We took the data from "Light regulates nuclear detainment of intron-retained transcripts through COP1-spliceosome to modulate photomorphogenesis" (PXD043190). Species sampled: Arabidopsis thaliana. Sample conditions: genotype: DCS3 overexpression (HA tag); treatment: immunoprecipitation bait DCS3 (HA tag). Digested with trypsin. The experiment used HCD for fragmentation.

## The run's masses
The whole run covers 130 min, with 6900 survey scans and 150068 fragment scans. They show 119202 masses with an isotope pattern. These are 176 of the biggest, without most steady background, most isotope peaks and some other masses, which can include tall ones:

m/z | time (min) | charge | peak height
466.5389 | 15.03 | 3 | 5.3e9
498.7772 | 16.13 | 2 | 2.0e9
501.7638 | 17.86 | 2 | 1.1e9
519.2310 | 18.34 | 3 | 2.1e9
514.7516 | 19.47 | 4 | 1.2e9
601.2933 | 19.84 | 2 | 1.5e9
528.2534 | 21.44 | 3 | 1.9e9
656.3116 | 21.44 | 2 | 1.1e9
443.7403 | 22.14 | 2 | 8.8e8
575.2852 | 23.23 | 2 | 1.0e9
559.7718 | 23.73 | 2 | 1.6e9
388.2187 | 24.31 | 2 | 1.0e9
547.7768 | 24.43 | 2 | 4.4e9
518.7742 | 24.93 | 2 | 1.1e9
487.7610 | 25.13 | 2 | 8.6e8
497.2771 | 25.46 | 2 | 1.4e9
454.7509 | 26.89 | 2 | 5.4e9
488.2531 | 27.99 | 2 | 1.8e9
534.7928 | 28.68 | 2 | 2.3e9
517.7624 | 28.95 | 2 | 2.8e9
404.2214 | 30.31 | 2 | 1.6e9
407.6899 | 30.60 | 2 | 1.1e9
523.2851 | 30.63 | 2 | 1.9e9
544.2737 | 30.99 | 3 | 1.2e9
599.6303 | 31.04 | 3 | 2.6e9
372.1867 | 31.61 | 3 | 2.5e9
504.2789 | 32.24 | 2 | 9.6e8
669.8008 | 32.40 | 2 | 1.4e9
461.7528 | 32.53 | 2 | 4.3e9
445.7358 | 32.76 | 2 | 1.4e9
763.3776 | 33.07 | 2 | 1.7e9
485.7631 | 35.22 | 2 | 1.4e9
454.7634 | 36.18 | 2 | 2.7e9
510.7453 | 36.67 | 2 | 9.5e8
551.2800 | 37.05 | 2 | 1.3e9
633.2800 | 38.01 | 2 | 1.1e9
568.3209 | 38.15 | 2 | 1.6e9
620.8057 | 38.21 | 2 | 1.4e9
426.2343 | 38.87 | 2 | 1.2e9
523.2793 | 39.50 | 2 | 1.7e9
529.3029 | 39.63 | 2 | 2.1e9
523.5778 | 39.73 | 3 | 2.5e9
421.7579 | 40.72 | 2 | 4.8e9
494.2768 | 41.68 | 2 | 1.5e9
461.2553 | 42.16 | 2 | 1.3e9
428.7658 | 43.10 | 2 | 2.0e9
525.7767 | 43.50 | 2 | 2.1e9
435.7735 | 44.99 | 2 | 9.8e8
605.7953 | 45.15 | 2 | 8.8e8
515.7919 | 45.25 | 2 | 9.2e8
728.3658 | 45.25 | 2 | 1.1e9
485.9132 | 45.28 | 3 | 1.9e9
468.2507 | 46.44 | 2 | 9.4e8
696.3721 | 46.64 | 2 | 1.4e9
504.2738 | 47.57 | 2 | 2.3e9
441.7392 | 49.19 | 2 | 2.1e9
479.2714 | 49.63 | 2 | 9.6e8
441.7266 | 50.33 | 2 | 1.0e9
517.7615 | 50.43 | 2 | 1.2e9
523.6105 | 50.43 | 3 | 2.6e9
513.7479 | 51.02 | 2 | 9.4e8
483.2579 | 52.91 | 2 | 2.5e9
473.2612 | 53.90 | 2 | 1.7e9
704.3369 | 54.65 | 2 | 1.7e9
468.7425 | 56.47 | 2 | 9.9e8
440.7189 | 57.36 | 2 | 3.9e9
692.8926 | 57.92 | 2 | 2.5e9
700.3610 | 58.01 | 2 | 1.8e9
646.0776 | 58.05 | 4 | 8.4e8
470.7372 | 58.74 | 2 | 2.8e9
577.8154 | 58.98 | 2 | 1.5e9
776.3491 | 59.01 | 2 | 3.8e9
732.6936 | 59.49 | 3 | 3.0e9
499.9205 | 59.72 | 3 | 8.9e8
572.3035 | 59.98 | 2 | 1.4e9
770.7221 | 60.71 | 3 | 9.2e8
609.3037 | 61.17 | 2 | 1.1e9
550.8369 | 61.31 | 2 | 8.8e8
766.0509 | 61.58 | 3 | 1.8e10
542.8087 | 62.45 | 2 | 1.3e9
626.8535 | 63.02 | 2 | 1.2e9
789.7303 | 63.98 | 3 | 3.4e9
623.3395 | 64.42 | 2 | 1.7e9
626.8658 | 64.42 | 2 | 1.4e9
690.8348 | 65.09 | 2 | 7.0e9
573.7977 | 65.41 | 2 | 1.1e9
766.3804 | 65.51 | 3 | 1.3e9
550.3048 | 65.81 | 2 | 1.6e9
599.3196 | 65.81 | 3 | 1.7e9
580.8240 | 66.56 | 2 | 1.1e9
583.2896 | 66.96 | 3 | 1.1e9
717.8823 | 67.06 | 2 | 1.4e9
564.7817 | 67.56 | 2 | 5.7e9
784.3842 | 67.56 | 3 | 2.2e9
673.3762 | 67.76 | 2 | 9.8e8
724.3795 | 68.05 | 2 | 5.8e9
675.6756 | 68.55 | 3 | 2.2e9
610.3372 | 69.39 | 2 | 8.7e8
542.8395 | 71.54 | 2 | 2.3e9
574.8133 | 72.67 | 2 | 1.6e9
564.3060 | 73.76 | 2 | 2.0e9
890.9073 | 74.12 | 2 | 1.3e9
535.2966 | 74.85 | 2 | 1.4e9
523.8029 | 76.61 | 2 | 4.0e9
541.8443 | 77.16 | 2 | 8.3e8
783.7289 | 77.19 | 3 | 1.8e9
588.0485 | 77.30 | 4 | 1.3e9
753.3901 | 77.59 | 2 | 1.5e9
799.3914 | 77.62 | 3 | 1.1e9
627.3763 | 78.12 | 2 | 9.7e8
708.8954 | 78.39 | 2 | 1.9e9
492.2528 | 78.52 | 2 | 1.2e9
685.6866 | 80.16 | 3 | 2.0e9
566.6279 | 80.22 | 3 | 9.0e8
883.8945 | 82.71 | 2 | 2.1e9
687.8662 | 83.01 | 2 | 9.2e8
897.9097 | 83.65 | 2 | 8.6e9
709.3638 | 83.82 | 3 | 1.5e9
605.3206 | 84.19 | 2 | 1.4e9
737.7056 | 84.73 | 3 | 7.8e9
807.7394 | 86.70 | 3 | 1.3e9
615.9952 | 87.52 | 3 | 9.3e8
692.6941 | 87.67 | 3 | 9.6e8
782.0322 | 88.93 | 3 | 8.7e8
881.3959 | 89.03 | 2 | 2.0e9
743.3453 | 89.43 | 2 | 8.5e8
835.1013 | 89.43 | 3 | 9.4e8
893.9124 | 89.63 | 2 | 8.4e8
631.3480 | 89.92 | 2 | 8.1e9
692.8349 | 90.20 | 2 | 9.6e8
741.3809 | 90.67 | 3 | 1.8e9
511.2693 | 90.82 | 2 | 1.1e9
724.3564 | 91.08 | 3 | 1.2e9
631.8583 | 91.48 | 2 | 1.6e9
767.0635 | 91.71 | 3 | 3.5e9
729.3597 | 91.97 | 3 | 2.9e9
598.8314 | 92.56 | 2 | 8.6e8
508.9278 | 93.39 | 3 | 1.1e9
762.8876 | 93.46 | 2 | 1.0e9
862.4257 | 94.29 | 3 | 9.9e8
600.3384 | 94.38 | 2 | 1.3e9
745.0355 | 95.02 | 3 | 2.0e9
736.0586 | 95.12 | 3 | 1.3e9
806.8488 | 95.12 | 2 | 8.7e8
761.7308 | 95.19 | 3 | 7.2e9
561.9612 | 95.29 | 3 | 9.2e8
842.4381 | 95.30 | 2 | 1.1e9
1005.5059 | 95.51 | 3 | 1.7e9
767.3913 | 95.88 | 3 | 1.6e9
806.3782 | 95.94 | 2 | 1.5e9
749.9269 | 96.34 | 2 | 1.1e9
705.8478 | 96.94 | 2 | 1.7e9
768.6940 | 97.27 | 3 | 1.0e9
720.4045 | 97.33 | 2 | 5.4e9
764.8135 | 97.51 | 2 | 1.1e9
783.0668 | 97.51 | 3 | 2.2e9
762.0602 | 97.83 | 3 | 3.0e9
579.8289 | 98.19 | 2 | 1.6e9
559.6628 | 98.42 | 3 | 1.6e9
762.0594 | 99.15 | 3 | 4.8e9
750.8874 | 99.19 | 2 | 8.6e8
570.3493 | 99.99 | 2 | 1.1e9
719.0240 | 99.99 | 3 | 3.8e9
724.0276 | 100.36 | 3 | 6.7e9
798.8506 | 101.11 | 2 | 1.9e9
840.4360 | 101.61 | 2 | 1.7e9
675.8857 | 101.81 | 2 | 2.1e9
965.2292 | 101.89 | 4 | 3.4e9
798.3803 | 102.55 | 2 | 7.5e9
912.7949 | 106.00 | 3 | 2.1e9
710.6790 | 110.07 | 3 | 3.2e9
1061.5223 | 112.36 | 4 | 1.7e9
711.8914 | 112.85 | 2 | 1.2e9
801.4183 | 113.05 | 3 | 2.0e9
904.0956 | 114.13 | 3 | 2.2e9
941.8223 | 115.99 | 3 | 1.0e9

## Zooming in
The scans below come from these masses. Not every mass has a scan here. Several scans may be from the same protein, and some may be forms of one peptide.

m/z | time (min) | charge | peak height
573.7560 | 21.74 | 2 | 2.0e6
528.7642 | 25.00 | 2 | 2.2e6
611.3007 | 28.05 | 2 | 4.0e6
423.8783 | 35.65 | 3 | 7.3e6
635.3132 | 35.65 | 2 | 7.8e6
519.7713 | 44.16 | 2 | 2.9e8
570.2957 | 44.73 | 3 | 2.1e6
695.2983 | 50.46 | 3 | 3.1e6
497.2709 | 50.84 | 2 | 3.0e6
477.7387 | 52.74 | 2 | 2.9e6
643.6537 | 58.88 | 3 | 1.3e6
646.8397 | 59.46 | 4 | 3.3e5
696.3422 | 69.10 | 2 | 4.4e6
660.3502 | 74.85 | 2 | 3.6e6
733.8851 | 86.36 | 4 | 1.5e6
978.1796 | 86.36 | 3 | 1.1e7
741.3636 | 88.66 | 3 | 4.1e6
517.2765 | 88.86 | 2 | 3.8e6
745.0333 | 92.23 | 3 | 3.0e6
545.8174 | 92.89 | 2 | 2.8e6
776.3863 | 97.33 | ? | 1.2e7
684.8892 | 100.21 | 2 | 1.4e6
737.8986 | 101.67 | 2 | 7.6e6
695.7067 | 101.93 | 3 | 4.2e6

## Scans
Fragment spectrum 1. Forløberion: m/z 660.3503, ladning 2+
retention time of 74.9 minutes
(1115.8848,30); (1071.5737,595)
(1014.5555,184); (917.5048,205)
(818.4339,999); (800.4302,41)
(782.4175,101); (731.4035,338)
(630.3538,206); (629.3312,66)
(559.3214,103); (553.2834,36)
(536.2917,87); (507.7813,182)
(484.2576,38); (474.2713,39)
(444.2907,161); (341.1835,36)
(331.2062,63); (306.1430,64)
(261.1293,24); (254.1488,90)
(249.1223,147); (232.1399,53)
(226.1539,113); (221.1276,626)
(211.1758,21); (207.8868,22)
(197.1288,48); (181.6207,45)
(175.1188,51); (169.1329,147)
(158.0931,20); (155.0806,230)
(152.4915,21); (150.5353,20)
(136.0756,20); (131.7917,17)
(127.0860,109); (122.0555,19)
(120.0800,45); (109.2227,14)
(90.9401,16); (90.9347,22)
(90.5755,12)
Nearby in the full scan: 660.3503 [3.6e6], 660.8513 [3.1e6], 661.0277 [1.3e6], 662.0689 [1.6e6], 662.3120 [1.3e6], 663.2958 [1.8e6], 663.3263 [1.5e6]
What each peak is:
175.1188 y1
232.1399 y2
331.2062 y3
444.2907 y4
559.3214 y5
630.3538 y6
731.4035 y7
818.4339 y8
917.5048 y9
1014.5555 y10
507.7813 y10++
1071.5737 y11
536.2917 y11++
249.1223 b2
306.1430 b3
158.0931 y1-NH3
800.4302 y8-H2O
484.2576 b5-H2O
221.1276 a2
127.0860 int GP-CO
155.0806 int GP
169.1329 int PV-CO
197.1288 int PV
254.1488 int GPV
341.1835 int GPVS
120.0800 imm F
Candidate sequences:
- TFGPVSTADIVGR 0.99
Source protein: Mitochondrial ATP-independent inner membrane protease subunit 2 (IMP1B, Q84VZ6)

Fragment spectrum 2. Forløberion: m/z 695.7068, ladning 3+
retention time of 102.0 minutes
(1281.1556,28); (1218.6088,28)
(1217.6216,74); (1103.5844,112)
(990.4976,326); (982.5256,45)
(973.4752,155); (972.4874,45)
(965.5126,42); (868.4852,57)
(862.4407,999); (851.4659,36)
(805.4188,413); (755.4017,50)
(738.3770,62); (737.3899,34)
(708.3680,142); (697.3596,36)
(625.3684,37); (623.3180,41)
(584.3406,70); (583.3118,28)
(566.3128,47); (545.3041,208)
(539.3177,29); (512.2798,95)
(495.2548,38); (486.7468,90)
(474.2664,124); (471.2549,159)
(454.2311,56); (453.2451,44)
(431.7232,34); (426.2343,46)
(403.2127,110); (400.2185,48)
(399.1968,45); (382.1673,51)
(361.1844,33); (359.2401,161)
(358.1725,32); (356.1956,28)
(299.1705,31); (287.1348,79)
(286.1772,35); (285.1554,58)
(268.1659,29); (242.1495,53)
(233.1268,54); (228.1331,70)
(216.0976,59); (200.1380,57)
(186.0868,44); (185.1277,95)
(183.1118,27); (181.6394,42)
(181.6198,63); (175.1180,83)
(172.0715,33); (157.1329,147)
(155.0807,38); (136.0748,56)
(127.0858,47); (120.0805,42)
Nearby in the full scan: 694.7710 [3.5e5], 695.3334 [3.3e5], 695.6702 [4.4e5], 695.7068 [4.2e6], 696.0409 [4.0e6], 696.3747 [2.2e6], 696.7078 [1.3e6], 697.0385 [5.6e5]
What each peak is:
175.1180 y1
359.2401 y3
474.2664 y4
545.3041 y5
708.3680 y6
805.4188 y7
403.2127 y7++
862.4407 y8
431.7232 y8++
990.4976 y9
1103.5844 y10
1217.6216 y11
185.1277 b2
286.1772 b3
400.2185 b4
471.2549 b5
584.3406 b6
755.4017 b8
868.4852 b9
982.5256 b10
972.4874 y9-H2O
973.4752 y9-NH3
486.7468 y9-H2O++
268.1659 b3-H2O
453.2451 b5-H2O
454.2311 b5-NH3
737.3899 b8-H2O
738.3770 b8-NH3
851.4659 b9-NH3
965.5126 b10-NH3
157.1329 a2
127.0858 int GP-CO
155.0807 int GP
172.0715 int GN
186.0868 int NA
200.1380 int NL-CO
216.0976 int TN
228.1331 int NL
242.1495 int LQ
285.1554 int IGN
287.1348 int TNA
299.1705 int NAI
399.1968 int GNLN
136.0748 imm Y
Candidate sequences:
- ALTNAIGNLNLQGPYADALR 0.99
Source protein: Alpha-glucan phosphorylase 2, cytosolic (PHS2, Q9SD76)

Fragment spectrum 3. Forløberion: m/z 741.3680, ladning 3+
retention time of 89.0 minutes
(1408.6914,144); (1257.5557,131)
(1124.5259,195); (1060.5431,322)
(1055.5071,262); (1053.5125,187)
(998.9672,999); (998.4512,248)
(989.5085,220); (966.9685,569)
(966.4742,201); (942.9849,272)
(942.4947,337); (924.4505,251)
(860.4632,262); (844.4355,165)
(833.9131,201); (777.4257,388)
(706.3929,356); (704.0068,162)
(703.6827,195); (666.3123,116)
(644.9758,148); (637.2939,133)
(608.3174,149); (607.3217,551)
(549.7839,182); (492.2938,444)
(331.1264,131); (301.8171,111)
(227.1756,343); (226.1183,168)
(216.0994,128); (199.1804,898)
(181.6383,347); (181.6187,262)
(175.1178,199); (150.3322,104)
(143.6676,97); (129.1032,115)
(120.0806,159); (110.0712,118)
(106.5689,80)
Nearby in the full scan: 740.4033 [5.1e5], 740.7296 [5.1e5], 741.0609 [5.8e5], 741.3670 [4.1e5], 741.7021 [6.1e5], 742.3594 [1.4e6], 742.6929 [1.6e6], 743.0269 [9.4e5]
What each peak is:
175.1178 y1
492.2938 y4
607.3217 y5
706.3929 y6
777.4257 y7
924.4505 y8
1053.5125 y9
1124.5259 y10
1408.6914 y12
998.4512 y17++
227.1756 b2
549.7839 b9++
860.4632 y8-CH4SO
989.5085 y9-CH4SO
1060.5431 y10-CH4SO
199.1804 a2
216.0994 int SQ
331.1264 int SQD
110.0712 imm H
120.0806 imm F
Candidate sequences:
- ILSQDKEHFAEM(+15.99)AVDAVFR 0.99
Source protein: T-complex protein 1 subunit beta (CCT2, Q940P8)

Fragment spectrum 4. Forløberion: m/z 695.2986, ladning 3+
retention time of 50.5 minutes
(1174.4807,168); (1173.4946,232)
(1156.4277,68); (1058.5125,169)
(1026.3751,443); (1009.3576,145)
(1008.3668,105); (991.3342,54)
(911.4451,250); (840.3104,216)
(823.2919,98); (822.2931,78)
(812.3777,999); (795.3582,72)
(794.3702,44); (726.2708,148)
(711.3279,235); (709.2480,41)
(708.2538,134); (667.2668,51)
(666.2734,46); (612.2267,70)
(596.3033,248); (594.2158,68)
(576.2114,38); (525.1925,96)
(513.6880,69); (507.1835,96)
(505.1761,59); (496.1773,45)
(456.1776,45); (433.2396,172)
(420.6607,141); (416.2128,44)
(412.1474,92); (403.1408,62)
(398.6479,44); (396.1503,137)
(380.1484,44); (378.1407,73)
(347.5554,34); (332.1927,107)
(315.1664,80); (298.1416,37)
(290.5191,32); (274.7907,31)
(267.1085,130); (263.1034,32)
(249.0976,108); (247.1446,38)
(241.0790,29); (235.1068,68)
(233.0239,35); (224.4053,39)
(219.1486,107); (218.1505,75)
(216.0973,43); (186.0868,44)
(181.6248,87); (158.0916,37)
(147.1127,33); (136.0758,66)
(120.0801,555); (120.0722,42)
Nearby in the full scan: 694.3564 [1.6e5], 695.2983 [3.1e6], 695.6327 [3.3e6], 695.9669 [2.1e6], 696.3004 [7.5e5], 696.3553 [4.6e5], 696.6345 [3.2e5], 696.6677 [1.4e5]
What each peak is:
147.1127 y1
218.1505 y2
332.1927 y3
433.2396 y4
596.3033 y5
711.3279 y6
812.3777 y7
911.4451 y8
1058.5125 y9
267.1085 b2
396.1503 b3
525.1925 b4
263.1034 b4++
612.2267 b5
726.2708 b6
840.3104 b7
420.6607 b7++
456.1776 b8++
1026.3751 b9
513.6880 b9++
315.1664 y3-NH3
416.2128 y4-NH3
794.3702 y7-H2O
795.3582 y7-NH3
249.0976 b2-H2O
378.1407 b3-H2O
507.1835 b4-H2O
594.2158 b5-H2O
708.2538 b6-H2O
709.2480 b6-NH3
822.2931 b7-H2O
823.2919 b7-NH3
412.1474 b7-NH3++
1008.3668 b9-H2O
1009.3576 b9-NH3
505.1761 b9-NH3++
158.0916 int NA-CO
186.0868 int NA
216.0973 int TN
219.1486 int FV-CO
247.1446 int FV
120.0801 imm F
136.0758 imm Y
Candidate sequences:
- EHEESNNADFVTDYTNAK 0.99
Source protein: YTH domain-containing family protein (At3g13060, A0A384LL64)

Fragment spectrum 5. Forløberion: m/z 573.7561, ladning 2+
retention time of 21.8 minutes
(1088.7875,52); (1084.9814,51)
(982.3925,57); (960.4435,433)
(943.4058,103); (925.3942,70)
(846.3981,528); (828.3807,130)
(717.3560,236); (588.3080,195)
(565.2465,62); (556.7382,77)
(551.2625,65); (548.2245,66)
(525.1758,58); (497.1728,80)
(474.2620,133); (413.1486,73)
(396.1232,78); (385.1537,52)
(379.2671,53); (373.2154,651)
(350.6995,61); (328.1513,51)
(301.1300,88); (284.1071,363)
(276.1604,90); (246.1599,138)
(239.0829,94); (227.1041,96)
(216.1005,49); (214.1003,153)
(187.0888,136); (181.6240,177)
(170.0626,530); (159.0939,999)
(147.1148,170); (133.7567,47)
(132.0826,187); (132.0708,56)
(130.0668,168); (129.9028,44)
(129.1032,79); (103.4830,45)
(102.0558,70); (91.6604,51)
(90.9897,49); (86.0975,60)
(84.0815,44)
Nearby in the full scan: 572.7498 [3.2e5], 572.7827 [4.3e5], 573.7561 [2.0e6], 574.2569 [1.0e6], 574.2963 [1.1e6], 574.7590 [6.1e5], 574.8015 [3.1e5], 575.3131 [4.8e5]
What each peak is:
147.1148 y1
276.1604 y2
373.2154 y3
474.2620 y4
588.3080 y5
717.3560 y6
846.3981 y7
960.4435 y8
301.1300 b2
129.1032 y1-H2O
828.3807 y7-H2O
943.4058 y8-NH3
284.1071 b2-NH3
413.1486 b3-NH3
982.3925 b8-H2O
565.2465 prec-NH3++
216.1005 int NT
227.1041 int PE
84.0815 imm K-NH3
102.0558 imm E
159.0939 imm W
Candidate sequences:
- WNEENTPEK 0.99
Source protein: NAD(P)-binding Rossmann-fold superfamily protein (ROQH, F4JSP1)

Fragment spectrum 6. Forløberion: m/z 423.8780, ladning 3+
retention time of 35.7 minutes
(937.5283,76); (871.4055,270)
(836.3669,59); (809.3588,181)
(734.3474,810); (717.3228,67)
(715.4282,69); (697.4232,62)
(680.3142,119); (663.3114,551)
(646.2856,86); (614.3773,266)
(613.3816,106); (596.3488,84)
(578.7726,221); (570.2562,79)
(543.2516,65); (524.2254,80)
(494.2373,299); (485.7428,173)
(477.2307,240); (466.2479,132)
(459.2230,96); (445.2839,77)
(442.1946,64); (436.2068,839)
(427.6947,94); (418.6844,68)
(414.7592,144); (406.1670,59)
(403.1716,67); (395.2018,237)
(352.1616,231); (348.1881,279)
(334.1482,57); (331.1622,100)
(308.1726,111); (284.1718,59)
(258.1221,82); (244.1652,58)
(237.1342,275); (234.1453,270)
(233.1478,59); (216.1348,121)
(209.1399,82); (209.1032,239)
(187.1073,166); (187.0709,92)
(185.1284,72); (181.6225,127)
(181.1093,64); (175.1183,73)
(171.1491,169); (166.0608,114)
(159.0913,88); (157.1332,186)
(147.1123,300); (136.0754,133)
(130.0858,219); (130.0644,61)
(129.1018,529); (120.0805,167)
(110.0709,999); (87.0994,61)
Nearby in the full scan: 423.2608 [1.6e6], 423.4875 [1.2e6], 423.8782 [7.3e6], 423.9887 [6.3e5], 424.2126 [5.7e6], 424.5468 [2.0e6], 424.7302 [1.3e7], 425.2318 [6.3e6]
What each peak is:
147.1123 y1
234.1453 y2
348.1881 y3
477.2307 y4
663.3114 y5
734.3474 y6
871.4055 y7
436.2068 y7++
485.7428 y8++
543.2516 y9++
578.7726 y10++
185.1284 b2
129.1018 y1-H2O
130.0858 y1-NH3
216.1348 y2-H2O
331.1622 y3-NH3
459.2230 y4-H2O
646.2856 y5-NH3
717.3228 y6-NH3
427.6947 y7-NH3++
570.2562 y10-NH3++
157.1332 a2
181.1093 int HA-CO
187.0709 int AD
209.1032 int HA
209.1399 int VH-CO
237.1342 int VH
258.1221 int AW
308.1726 int VHA
352.1616 int DVH
524.2254 int HAWE
110.0709 imm H
159.0913 imm W
Candidate sequences:
- IADVHAWENSK 0.99
Source protein: Uncharacterized protein At3g61260 (At3g61260, Q9M2D8)

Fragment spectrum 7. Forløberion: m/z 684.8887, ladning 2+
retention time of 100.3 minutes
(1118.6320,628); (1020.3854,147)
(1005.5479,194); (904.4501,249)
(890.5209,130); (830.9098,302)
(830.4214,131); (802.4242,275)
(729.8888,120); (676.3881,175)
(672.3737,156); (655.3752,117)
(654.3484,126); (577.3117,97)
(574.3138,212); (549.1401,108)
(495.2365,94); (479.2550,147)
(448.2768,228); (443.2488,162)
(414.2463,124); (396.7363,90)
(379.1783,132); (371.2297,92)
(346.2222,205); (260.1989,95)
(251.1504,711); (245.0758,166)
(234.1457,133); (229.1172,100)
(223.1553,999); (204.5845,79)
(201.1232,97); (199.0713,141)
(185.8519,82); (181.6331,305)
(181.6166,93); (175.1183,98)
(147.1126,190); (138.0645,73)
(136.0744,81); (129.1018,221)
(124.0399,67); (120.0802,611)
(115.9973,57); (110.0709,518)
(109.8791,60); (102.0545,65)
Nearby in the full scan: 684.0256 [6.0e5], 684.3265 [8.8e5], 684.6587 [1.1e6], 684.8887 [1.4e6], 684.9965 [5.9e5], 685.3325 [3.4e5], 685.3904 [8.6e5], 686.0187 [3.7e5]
What each peak is:
147.1126 y1
234.1457 y2
448.2768 y4
676.3881 y6
890.5209 y8
1005.5479 y9
1118.6320 y10
251.1504 b2
396.7363 b7++
129.1018 y1-H2O
346.2222 b3-H2O
223.1553 a2
201.1232 int LS
229.1172 int LD
443.2488 int ILDT
102.0545 imm E
110.0709 imm H
Candidate sequences:
- HILDTIVETLSK 0.99
Source protein: Alpha-mannosidase 2 (GMII, Q9LFR0)

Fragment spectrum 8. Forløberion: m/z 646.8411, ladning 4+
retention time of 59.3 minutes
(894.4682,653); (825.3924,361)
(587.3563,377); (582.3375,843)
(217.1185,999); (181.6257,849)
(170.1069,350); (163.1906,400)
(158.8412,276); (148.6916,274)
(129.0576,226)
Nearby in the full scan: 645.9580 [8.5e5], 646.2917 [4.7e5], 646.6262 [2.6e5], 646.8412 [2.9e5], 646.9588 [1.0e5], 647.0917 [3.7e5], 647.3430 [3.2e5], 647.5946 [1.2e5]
What each peak is:
217.1185 y2
582.3375 b5
894.4682 b9
Candidate sequences:
- RQPSLPSAGVVAGENEHKPASAALPT 0.60
- another sequence or form 0.40
Source protein: YTH domain-containing family protein (At3g13060, A0A384LL64), if the peptide is right

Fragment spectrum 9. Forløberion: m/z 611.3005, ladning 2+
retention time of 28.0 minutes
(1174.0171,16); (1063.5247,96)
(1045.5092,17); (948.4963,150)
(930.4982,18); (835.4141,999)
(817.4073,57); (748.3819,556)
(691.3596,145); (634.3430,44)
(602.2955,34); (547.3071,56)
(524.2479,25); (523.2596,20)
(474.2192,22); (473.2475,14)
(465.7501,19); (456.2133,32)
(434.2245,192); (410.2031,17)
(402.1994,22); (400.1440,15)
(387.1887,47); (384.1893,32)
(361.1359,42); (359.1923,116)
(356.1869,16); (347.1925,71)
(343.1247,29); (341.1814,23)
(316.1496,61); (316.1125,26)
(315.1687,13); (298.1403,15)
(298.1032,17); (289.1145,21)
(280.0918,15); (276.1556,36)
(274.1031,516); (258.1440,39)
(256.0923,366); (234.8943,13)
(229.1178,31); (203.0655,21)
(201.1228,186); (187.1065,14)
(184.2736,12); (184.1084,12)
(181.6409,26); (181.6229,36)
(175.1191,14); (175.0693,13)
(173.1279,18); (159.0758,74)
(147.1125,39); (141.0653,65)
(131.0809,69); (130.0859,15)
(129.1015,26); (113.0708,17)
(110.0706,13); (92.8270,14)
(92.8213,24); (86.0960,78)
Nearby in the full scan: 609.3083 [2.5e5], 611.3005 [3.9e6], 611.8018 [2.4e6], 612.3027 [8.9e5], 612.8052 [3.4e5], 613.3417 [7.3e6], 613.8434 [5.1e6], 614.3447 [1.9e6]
What each peak is:
147.1125 y1
276.1556 y2
347.1925 y3
434.2245 y4
547.3071 y5
634.3430 y6
691.3596 y7
748.3819 y8
835.4141 y9
948.4963 y10
1063.5247 y11
159.0758 b2
274.1031 b3
387.1887 b4
474.2192 b5
129.1015 y1-H2O
130.0859 y1-NH3
258.1440 y2-H2O
817.4073 y9-H2O
465.7501 y10-H2O++
1045.5092 y11-H2O
523.2596 y11-H2O++
141.0653 b2-H2O
256.0923 b3-H2O
456.2133 b5-H2O
131.0809 a2
359.1923 a4
602.2955 prec-H2O++
173.1279 int LS-CO
175.0693 int SD-CO
201.1228 int LS
203.0655 int SD
229.1178 int DL
289.1145 int SGGS
298.1403 int SDL-H2O
316.1496 int SDL
86.0960 imm L/I
Candidate sequences:
- ASDLSGGSISAEK 0.99
Source protein: 24-methylenesterol C-methyltransferase 3 (SMT3, Q94JS4)

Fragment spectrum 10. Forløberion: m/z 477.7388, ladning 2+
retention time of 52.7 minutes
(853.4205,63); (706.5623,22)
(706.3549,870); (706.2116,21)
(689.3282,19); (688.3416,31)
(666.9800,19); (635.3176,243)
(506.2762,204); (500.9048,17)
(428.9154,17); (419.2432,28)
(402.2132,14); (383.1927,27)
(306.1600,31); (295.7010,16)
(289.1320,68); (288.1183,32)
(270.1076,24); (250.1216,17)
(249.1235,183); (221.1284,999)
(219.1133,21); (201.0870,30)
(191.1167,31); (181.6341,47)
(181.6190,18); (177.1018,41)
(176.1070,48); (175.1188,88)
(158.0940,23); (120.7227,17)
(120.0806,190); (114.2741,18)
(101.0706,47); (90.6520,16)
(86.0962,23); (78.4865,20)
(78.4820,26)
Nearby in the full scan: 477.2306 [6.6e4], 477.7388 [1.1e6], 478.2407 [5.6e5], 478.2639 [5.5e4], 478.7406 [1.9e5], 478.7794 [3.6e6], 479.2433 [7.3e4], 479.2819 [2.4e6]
What each peak is:
175.1188 y1
306.1600 y2
419.2432 y3
506.2762 y4
635.3176 y5
706.3549 y6
853.4205 y7
249.1235 b2
158.0940 y1-NH3
289.1320 y2-NH3
402.2132 y3-NH3
688.3416 y6-H2O
689.3282 y6-NH3
221.1284 a2
191.1167 int FA-CO
201.0870 int AE
219.1133 int FA
270.1076 int AES-H2O
288.1183 int AES
86.0962 imm L/I
120.0806 imm F
Candidate sequences:
- TFAESIMR 0.99
Source protein: V-type proton ATPase subunit C (VHA-C, Q9SDS7)

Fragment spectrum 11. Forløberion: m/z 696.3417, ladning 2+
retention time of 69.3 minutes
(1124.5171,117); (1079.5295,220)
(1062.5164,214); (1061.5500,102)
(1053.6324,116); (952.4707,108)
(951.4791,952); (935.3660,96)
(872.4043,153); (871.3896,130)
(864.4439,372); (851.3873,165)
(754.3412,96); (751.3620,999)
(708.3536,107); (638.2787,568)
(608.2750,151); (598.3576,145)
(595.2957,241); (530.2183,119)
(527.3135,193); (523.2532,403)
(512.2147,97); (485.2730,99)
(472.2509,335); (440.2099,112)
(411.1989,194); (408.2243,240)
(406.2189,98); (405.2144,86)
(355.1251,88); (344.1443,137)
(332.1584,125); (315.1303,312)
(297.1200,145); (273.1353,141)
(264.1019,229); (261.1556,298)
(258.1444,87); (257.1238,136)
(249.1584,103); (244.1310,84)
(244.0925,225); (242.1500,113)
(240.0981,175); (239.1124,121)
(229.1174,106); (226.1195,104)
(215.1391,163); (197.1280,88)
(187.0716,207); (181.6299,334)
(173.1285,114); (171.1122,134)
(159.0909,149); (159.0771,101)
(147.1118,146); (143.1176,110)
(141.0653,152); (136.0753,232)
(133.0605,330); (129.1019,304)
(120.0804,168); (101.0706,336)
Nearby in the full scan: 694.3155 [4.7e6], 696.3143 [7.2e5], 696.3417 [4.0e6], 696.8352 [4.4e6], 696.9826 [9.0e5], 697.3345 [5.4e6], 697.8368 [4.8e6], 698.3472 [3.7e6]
What each peak is: none made
Candidate sequences: unassigned

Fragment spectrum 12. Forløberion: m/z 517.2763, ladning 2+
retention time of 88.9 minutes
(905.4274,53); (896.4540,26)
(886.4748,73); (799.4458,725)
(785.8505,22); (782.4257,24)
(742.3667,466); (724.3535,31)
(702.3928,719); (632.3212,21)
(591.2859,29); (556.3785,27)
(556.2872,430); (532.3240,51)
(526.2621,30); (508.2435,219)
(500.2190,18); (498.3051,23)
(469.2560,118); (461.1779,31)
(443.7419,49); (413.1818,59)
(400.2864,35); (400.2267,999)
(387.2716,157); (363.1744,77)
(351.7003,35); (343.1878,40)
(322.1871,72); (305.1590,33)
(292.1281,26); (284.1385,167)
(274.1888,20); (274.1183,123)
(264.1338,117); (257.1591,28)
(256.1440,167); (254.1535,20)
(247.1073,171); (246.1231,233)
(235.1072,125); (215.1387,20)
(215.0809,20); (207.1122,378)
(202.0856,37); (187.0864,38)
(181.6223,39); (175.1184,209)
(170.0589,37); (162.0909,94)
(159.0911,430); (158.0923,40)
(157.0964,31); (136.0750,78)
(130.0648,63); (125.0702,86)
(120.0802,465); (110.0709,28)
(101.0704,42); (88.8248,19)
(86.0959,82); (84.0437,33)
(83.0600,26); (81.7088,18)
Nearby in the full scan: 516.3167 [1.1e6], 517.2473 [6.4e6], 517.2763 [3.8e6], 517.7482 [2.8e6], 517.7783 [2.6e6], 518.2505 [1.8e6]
What each peak is:
175.1184 y1
274.1888 y2
387.2716 y3
702.3928 y5
351.7003 y5++
799.4458 y6
400.2267 y6++
886.4748 y7
443.7419 y7++
235.1072 b2
158.0923 y1-NH3
257.1591 y2-NH3
498.3051 y4-H2O
343.1878 y5-NH3++
782.4257 y6-NH3
207.1122 a2
256.1440 int PW-CO
284.1385 int PW
413.1818 int PWE
526.2621 int PWEI
84.0437 imm E-H2O
86.0959 imm L/I
120.0802 imm F
159.0911 imm W
Candidate sequences:
- FSPWEIVR 0.90
Source protein: Alpha-glucan phosphorylase 2, cytosolic (PHS2, Q9SD76)
Apparently also in the isolation window: QYWSFFR/2 at m/z 517.25, with b2 292.1281, y2 322.1871, y3 469.2560, y4 556.2872, y5 742.3667, y6 905.4274

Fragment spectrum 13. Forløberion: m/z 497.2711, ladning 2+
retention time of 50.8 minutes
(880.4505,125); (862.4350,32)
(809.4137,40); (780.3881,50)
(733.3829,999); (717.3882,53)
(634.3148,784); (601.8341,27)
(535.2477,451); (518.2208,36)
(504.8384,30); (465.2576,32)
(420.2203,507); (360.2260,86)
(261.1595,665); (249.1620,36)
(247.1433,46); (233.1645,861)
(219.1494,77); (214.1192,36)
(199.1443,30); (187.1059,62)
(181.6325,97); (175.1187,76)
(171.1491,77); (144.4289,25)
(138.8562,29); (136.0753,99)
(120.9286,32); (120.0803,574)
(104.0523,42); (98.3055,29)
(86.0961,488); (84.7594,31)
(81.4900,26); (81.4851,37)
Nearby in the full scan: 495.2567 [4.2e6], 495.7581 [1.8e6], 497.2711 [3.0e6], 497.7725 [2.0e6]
What each peak is:
175.1187 y1
420.2203 y4
535.2477 y5
634.3148 y6
733.3829 y7
880.4505 y8
261.1595 b2
360.2260 b3
518.2208 y5-NH3
862.4350 y8-H2O
233.1645 a2
171.1491 int VV-CO
199.1443 int VV
219.1494 int FV-CO
247.1433 int FV
86.0961 imm L/I
120.0803 imm F
Candidate sequences:
- LFVVDGSTR 0.99
Source protein: CAAX prenyl protease 1 homolog (FACE1, Q8RX88)

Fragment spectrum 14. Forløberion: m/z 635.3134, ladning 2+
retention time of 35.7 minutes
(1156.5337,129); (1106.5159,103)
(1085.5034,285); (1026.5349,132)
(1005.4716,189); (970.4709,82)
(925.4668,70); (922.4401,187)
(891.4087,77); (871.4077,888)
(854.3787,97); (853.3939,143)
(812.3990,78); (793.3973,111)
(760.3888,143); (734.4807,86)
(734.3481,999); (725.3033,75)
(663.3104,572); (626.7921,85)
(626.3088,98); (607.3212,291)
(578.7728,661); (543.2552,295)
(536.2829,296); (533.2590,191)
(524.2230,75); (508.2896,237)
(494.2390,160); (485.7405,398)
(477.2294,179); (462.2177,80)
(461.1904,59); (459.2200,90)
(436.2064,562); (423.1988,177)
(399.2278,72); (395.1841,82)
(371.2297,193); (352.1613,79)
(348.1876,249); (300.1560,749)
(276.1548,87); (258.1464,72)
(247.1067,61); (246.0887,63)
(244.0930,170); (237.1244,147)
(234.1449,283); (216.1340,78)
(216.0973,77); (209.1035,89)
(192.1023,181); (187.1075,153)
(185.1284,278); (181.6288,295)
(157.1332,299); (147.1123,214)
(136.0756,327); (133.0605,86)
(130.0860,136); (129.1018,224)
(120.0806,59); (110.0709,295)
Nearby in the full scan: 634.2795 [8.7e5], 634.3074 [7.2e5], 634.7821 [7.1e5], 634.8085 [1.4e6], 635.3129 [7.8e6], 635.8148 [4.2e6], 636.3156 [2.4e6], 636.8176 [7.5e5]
Same neutral mass as scan 6, in a different charge state and at about the same time. Shared peaks include that scan's y4, y5, y6, y7, y7++, y8++, y9++ and y10++.
What each peak is:
147.1123 y1
234.1449 y2
348.1876 y3
477.2294 y4
663.3104 y5
734.3481 y6
871.4077 y7
436.2064 y7++
970.4709 y8
485.7405 y8++
1085.5034 y9
543.2552 y9++
1156.5337 y10
578.7728 y10++
185.1284 b2
300.1560 b3
399.2278 b4
536.2829 b5
607.3212 b6
793.3973 b7
922.4401 b8
129.1018 y1-H2O
130.0860 y1-NH3
216.1340 y2-H2O
459.2200 y4-H2O
853.3939 y7-H2O
854.3787 y7-NH3
157.1332 a2
371.2297 a4
508.2896 a5
626.3088 prec-H2O++
209.1035 int HA
216.0973 int EN-CO
244.0930 int EN
352.1613 int DVH
395.1841 int HAW
423.1988 int ADVH
524.2230 int HAWE
110.0709 imm H
Candidate sequences:
- IADVHAWENSK 0.99
Source protein: Uncharacterized protein At3g61260 (At3g61260, Q9M2D8)
Apparently also in the isolation window: YTNMNIAADEK/2 at m/z 635.29, with y2 276.1548, y4 462.2177, y5 533.2590, y7 760.3888, y9 1005.4716, y10 1106.5159

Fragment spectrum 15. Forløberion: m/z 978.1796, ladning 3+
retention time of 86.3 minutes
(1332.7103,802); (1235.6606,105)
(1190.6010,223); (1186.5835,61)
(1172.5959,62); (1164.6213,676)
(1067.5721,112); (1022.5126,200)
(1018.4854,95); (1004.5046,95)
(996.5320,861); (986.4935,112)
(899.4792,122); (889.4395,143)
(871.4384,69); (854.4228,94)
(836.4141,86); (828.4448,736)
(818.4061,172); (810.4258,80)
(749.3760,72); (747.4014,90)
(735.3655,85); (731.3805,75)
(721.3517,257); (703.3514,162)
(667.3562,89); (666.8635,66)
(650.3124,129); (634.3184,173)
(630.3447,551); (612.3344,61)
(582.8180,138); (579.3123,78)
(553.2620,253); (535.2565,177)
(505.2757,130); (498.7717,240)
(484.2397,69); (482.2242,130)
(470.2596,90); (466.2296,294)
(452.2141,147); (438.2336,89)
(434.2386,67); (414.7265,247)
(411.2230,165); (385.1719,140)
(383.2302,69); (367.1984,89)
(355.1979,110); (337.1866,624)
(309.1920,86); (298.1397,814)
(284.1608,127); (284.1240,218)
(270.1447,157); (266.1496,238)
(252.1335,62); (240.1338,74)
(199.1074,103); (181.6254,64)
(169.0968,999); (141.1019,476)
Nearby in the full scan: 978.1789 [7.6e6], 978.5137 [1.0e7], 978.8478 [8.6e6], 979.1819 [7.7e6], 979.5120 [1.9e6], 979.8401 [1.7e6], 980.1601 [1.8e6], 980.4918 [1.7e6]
What each peak is:
630.3447 y6
828.4448 y8
414.7265 y8++
899.4792 y9
996.5320 y10
498.7717 y10++
1067.5721 y11
1164.6213 y12
582.8180 y12++
1235.6606 y13
1332.7103 y14
666.8635 y14++
470.2596 b5
854.4228 b9
1022.5126 b11
1190.6010 b13
612.3344 y6-H2O
810.4258 y8-H2O
284.1608 b3-H2O
735.3655 b8-H2O
836.4141 b9-H2O
1004.5046 b11-H2O
1172.5959 b13-H2O
141.1019 int PA-CO
169.0968 int PA
199.1074 int TP
240.1338 int APA
252.1335 int TPA-H2O
266.1496 int PAP
270.1447 int TPA
284.1240 int PAD
298.1397 int PAE
337.1866 int PAPA
367.1984 int TPAP
385.1719 int PADT
411.2230 int PAEI
434.2386 int PAPAP
452.2141 int PAPAD
466.2296 int PAPAE
482.2242 int PADTP
484.2397 int PADVT
505.2757 int PAPAPA
553.2620 int PAPADT
579.3123 int PAPAEI
Candidate sequences:
- VTTPAPADTPAPAPAEIPAPAPAPTPADVTK 0.90
Source protein: Uncharacterized protein At3g61260 (At3g61260, Q9M2D8)

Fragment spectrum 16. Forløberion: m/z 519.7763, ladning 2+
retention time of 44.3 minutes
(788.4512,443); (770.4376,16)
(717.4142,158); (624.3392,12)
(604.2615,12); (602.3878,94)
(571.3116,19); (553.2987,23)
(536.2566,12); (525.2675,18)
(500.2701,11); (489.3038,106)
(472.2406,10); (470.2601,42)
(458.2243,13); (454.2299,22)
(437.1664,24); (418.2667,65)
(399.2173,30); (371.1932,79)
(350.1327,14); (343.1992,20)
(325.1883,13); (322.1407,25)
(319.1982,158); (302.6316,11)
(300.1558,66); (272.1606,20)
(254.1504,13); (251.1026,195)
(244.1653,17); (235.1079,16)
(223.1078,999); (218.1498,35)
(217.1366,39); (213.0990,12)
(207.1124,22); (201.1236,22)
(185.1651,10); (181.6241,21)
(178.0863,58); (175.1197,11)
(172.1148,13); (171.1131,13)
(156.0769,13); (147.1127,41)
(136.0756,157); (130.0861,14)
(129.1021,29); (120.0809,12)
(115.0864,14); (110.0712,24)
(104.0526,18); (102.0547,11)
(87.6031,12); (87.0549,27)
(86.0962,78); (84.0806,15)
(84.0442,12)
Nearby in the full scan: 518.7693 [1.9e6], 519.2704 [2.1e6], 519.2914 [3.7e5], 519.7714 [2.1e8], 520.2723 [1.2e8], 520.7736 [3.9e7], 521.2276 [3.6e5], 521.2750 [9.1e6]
What each peak is:
147.1127 y1
218.1498 y2
319.1982 y3
418.2667 y4
489.3038 y5
602.3878 y6
717.4142 y7
788.4512 y8
251.1026 b2
322.1407 b3
437.1664 b4
129.1021 y1-H2O
130.0861 y1-NH3
201.1236 y2-NH3
770.4376 y8-H2O
223.1078 a2
171.1131 int AV
207.1124 int YA-CO
235.1079 int YA
254.1504 int AVT-H2O
272.1606 int AVT
300.1558 int ADI
343.1992 int AVTA
350.1327 int YAD
371.1932 int ADIA
84.0806 imm K-NH3
86.0962 imm L/I
136.0756 imm Y
Candidate sequences:
- SYADIAVTAK 0.99
Source protein: 24-methylenesterol C-methyltransferase 3 (SMT3, Q94JS4)

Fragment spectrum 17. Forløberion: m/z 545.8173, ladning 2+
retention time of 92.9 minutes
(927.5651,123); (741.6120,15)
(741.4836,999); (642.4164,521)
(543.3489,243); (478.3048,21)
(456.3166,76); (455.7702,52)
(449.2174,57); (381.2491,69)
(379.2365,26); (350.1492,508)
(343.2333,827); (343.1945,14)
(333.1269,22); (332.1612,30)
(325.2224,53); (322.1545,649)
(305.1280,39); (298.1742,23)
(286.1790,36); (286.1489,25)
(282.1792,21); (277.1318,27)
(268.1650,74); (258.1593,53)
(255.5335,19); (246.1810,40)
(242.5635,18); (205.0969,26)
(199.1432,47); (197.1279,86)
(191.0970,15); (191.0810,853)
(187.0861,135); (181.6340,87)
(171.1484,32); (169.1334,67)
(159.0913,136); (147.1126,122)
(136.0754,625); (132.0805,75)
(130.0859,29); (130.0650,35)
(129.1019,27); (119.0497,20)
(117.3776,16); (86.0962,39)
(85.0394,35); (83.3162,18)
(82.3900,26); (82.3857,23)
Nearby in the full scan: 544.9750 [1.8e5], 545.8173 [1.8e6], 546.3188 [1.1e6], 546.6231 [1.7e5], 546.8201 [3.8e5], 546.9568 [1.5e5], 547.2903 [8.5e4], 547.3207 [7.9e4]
What each peak is:
147.1126 y1
246.1810 y2
343.2333 y3
456.3166 y4
543.3489 y5
642.4164 y6
741.4836 y7
927.5651 y8
350.1492 b2
449.2174 b3
129.1019 y1-H2O
130.0859 y1-NH3
325.2224 y3-H2O
455.7702 y8-NH3++
322.1545 a2
169.1334 int PV-CO
171.1484 int VV-CO
197.1279 int PV
199.1432 int VV
298.1742 int SLP
86.0962 imm L/I
136.0754 imm Y
159.0913 imm W
Candidate sequences:
- YWVVSLPVK 0.99
Source protein: V-type proton ATPase subunit C (VHA-C, Q9SDS7)

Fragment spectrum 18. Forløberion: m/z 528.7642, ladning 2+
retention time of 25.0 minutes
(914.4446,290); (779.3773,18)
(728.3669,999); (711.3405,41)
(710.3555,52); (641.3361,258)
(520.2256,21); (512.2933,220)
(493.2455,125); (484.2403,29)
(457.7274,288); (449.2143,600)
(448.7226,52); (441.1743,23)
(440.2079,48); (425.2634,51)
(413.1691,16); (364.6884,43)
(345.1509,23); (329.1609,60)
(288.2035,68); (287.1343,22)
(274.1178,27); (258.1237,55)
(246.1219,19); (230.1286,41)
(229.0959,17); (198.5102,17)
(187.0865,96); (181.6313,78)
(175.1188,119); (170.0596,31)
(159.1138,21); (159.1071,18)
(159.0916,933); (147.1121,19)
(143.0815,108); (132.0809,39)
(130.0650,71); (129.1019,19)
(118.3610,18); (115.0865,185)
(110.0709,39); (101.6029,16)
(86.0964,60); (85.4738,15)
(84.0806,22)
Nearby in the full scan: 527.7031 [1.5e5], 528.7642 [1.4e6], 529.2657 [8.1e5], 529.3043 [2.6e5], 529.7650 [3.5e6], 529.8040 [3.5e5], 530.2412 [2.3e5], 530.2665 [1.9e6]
What each peak is:
175.1188 y1
288.2035 y2
425.2634 y3
512.2933 y4
641.3361 y5
728.3669 y6
364.6884 y6++
914.4446 y7
457.7274 y7++
493.2455 y8++
143.0815 b2
329.1609 b3
710.3555 y6-H2O
711.3405 y6-NH3
448.7226 y7-H2O++
449.2143 y7-NH3++
484.2403 y8-H2O++
115.0865 a2
230.1286 int AW-CO
246.1219 int WS-CO
258.1237 int AW
274.1178 int WS
441.1743 int SESH
86.0964 imm L/I
110.0709 imm H
159.0916 imm W
Candidate sequences:
- AAWSESHIR 0.99
Source protein: Probable xyloglucan endotransglucosylase/hydrolase protein 6 (XTH6, Q8LF99)

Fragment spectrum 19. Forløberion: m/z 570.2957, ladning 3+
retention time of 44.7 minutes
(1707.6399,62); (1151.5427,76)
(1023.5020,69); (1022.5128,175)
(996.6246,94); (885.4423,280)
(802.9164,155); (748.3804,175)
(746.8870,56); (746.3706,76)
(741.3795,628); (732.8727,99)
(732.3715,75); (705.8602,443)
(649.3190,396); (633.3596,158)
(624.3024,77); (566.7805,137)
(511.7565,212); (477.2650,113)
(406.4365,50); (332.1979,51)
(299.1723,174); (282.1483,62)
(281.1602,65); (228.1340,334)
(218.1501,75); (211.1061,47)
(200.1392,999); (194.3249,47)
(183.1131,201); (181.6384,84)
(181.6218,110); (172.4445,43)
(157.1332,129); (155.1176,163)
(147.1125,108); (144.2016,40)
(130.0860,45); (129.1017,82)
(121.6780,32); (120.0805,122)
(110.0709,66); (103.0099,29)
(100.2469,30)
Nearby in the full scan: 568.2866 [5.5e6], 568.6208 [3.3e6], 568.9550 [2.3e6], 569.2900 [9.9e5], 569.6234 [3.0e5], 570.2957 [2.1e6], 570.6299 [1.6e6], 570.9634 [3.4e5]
What each peak is:
147.1125 y1
218.1501 y2
477.2650 y5
633.3596 y7
748.3804 y8
885.4423 y9
1022.5128 y10
511.7565 y10++
649.3190 y12++
705.8602 y13++
741.3795 y14++
228.1340 b2
299.1723 b3
746.3706 b14++
129.1017 y1-H2O
130.0860 y1-NH3
566.7805 y11-H2O++
732.3715 y14-H2O++
732.8727 y14-NH3++
211.1061 b2-NH3
281.1602 b3-H2O
282.1483 b3-NH3
200.1392 a2
332.1979 int ALF
110.0709 imm H
120.0805 imm F
Candidate sequences:
- NLALFQHHDGVTGTAK 0.99
Source protein: Alpha-mannosidase 2 (GMII, Q9LFR0)

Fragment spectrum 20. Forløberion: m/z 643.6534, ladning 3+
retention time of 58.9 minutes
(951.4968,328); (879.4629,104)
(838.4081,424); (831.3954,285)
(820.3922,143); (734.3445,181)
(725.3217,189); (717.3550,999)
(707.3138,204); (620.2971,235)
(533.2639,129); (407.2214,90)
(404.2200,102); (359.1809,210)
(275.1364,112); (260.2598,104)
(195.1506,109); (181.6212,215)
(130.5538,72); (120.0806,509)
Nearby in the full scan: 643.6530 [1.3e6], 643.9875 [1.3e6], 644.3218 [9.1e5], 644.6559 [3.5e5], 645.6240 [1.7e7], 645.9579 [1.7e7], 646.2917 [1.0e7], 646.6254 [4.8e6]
What each peak is:
404.2200 y3
533.2639 y4
620.2971 y5
717.3550 y6
359.1809 y6++
831.3954 y7
725.3217 b7
838.4081 b8
951.4968 b9
707.3138 b7-H2O
820.3922 b8-H2O
120.0806 imm F
Candidate sequences:
- EGNSHTVILFNPSEQTR 0.99
Source protein: Alpha-mannosidase 2 (GMII, Q9LFR0)

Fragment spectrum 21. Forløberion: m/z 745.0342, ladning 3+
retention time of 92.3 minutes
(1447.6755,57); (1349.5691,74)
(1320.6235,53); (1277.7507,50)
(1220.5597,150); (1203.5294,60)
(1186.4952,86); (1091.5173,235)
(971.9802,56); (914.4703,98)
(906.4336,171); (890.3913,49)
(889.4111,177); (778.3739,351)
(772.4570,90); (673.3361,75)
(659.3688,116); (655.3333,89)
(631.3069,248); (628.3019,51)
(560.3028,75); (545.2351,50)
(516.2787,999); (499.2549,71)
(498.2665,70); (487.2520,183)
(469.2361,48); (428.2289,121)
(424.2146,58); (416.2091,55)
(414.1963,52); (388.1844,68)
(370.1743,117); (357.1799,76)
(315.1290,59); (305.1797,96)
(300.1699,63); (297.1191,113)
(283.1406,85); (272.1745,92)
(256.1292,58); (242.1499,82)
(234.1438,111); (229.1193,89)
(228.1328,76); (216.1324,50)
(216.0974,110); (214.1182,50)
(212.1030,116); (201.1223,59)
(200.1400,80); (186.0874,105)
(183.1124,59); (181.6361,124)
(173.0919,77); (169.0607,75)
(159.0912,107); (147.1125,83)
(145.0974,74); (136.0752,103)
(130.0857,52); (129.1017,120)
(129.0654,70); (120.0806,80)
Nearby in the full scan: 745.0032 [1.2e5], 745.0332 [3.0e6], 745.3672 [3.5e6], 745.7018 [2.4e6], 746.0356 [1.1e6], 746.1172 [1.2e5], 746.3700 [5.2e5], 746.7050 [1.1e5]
What each peak is:
147.1125 y1
234.1438 y2
305.1797 y3
516.2787 y5
631.3069 y6
778.3739 y7
906.4336 y8
1091.5173 y10
1220.5597 y11
1447.6755 y13
173.0919 b2
388.1844 b4
487.2520 b5
673.3361 b6
914.4703 b8
129.1017 y1-H2O
130.0857 y1-NH3
216.1324 y2-H2O
498.2665 y5-H2O
499.2549 y5-NH3
889.4111 y8-NH3
1203.5294 y11-NH3
971.9802 y17-NH3++
256.1292 b3-H2O
370.1743 b4-H2O
469.2361 b5-H2O
145.0974 a2
186.0874 int GQ
200.1400 int QV-CO
201.1223 int VE-CO
212.1030 int PN
214.1182 int NV
216.0974 int TN
228.1328 int QV
229.1193 int VE
242.1499 int LQ
272.1745 int WL-CO
283.1406 int PNA
297.1191 int EGQ-H2O
300.1699 int WL
315.1290 int EGQ
357.1799 int QVE
414.1963 int QVEG
428.2289 int WLQ
120.0806 imm F
159.0912 imm W
Candidate sequences:
- ATTNVWLQVEGQQFDPNASK 0.99
Source protein: Glutathione S-transferase F8, chloroplastic (GSTF8, Q96266)

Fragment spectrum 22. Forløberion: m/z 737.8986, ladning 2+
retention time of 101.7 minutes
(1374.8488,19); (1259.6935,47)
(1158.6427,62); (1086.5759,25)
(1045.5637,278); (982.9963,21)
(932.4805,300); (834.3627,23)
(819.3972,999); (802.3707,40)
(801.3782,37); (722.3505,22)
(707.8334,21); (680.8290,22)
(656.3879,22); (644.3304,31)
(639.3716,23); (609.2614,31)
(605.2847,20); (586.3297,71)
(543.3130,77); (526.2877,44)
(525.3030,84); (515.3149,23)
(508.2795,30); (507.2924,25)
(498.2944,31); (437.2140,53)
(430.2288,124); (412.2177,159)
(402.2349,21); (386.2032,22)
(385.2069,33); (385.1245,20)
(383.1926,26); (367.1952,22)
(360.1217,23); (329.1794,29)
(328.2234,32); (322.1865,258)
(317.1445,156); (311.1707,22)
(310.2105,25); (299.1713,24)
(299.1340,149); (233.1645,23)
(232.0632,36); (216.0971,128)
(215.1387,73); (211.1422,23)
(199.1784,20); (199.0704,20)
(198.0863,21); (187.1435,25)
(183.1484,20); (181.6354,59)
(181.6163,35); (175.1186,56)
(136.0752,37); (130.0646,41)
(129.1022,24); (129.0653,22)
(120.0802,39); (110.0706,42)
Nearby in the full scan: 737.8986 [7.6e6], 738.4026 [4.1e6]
What each peak is:
175.1186 y1
322.1865 y2
437.2140 y3
609.2614 y5
722.3505 y6
819.3972 y7
932.4805 y8
1045.5637 y9
1158.6427 y10
1259.6935 y11
216.0971 b2
317.1445 b3
430.2288 b4
543.3130 b5
802.3707 y7-NH3
198.0863 b2-H2O
199.0704 b2-NH3
299.1340 b3-H2O
412.2177 b4-H2O
525.3030 b5-H2O
526.2877 b5-NH3
639.3716 b6-NH3
402.2349 a4
515.3149 a5
183.1484 int IP-CO
187.1435 int TL-CO
211.1422 int IP
215.1387 int TL
310.2105 int TLL-H2O
311.1707 int NTL-H2O
328.2234 int TLL
329.1794 int NTL
383.1926 int PLGD
120.0802 imm F
Candidate sequences:
- TNTLLIPLGDDFR 0.99
Source protein: Alpha-mannosidase 2 (GMII, Q9LFR0)

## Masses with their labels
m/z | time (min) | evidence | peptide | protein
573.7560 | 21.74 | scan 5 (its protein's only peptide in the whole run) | WNEENTPEK | ROQH (rests on one peptide)
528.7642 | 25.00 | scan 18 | AAWSESHIR | XTH6
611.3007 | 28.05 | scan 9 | ASDLSGGSISAEK | SMT3
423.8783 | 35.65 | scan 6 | IADVHAWENSK | At3g61260
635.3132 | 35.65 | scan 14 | IADVHAWENSK | At3g61260
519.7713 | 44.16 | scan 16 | SYADIAVTAK | SMT3
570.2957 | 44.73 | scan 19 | NLALFQHHDGVTGTAK | GMII
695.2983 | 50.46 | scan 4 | EHEESNNADFVTDYTNAK | YTH domain-containing family protein (A0A384LL64)
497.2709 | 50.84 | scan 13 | LFVVDGSTR | FACE1
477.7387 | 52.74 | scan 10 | TFAESIMR | VHA-C
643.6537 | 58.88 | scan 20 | EGNSHTVILFNPSEQTR | GMII
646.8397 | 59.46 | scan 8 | RQPSLPSAGVVAGENEHKPASAALPT (uncertain) | YTH domain-containing family protein (A0A384LL64), if the peptide is right
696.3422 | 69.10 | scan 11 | not assigned | -
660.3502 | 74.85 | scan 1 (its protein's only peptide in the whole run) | TFGPVSTADIVGR | IMP1B (rests on one peptide)
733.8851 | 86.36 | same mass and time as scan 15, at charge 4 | VTTPAPADTPAPAPAEIPAPAPAPTPADVTK | At3g61260
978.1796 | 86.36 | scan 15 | VTTPAPADTPAPAPAEIPAPAPAPTPADVTK | At3g61260
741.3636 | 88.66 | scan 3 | ILSQDKEHFAEM(+15.99)AVDAVFR | CCT2
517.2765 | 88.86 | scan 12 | FSPWEIVR | PHS2
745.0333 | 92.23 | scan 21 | ATTNVWLQVEGQQFDPNASK | GSTF8
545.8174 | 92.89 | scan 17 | YWVVSLPVK | VHA-C
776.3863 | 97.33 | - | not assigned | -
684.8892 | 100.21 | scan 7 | HILDTIVETLSK | GMII
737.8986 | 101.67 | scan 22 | TNTLLIPLGDDFR | GMII
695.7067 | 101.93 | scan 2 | ALTNAIGNLNLQGPYADALR | PHS2

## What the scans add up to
- Scans 2 and 12: 2 peptides of Alpha-glucan phosphorylase 2, cytosolic (PHS2, Q9SD76). These scans cover residues 97-116 and 189-196 of its 841 residues.
- Scans 6, 14 and 15: 2 peptides of Uncharacterized protein At3g61260 (At3g61260, Q9M2D8). These scans cover residues 17-47 and 126-136 of its 212 residues.
- Scans 7, 19, 20 and 22: 4 peptides of Alpha-mannosidase 2 (GMII, Q9LFR0). These scans cover residues 181-192, 404-416, 557-572 and 640-656 of its 1173 residues.
- Scans 9 and 16: 2 peptides of 24-methylenesterol C-methyltransferase 3 (SMT3, Q94JS4). These scans cover residues 34-46 and 260-269 of its 359 residues.
- Scans 10 and 17: 2 peptides of V-type proton ATPase subunit C (VHA-C, Q9SDS7). These scans cover residues 5-13 and 301-308 of its 375 residues.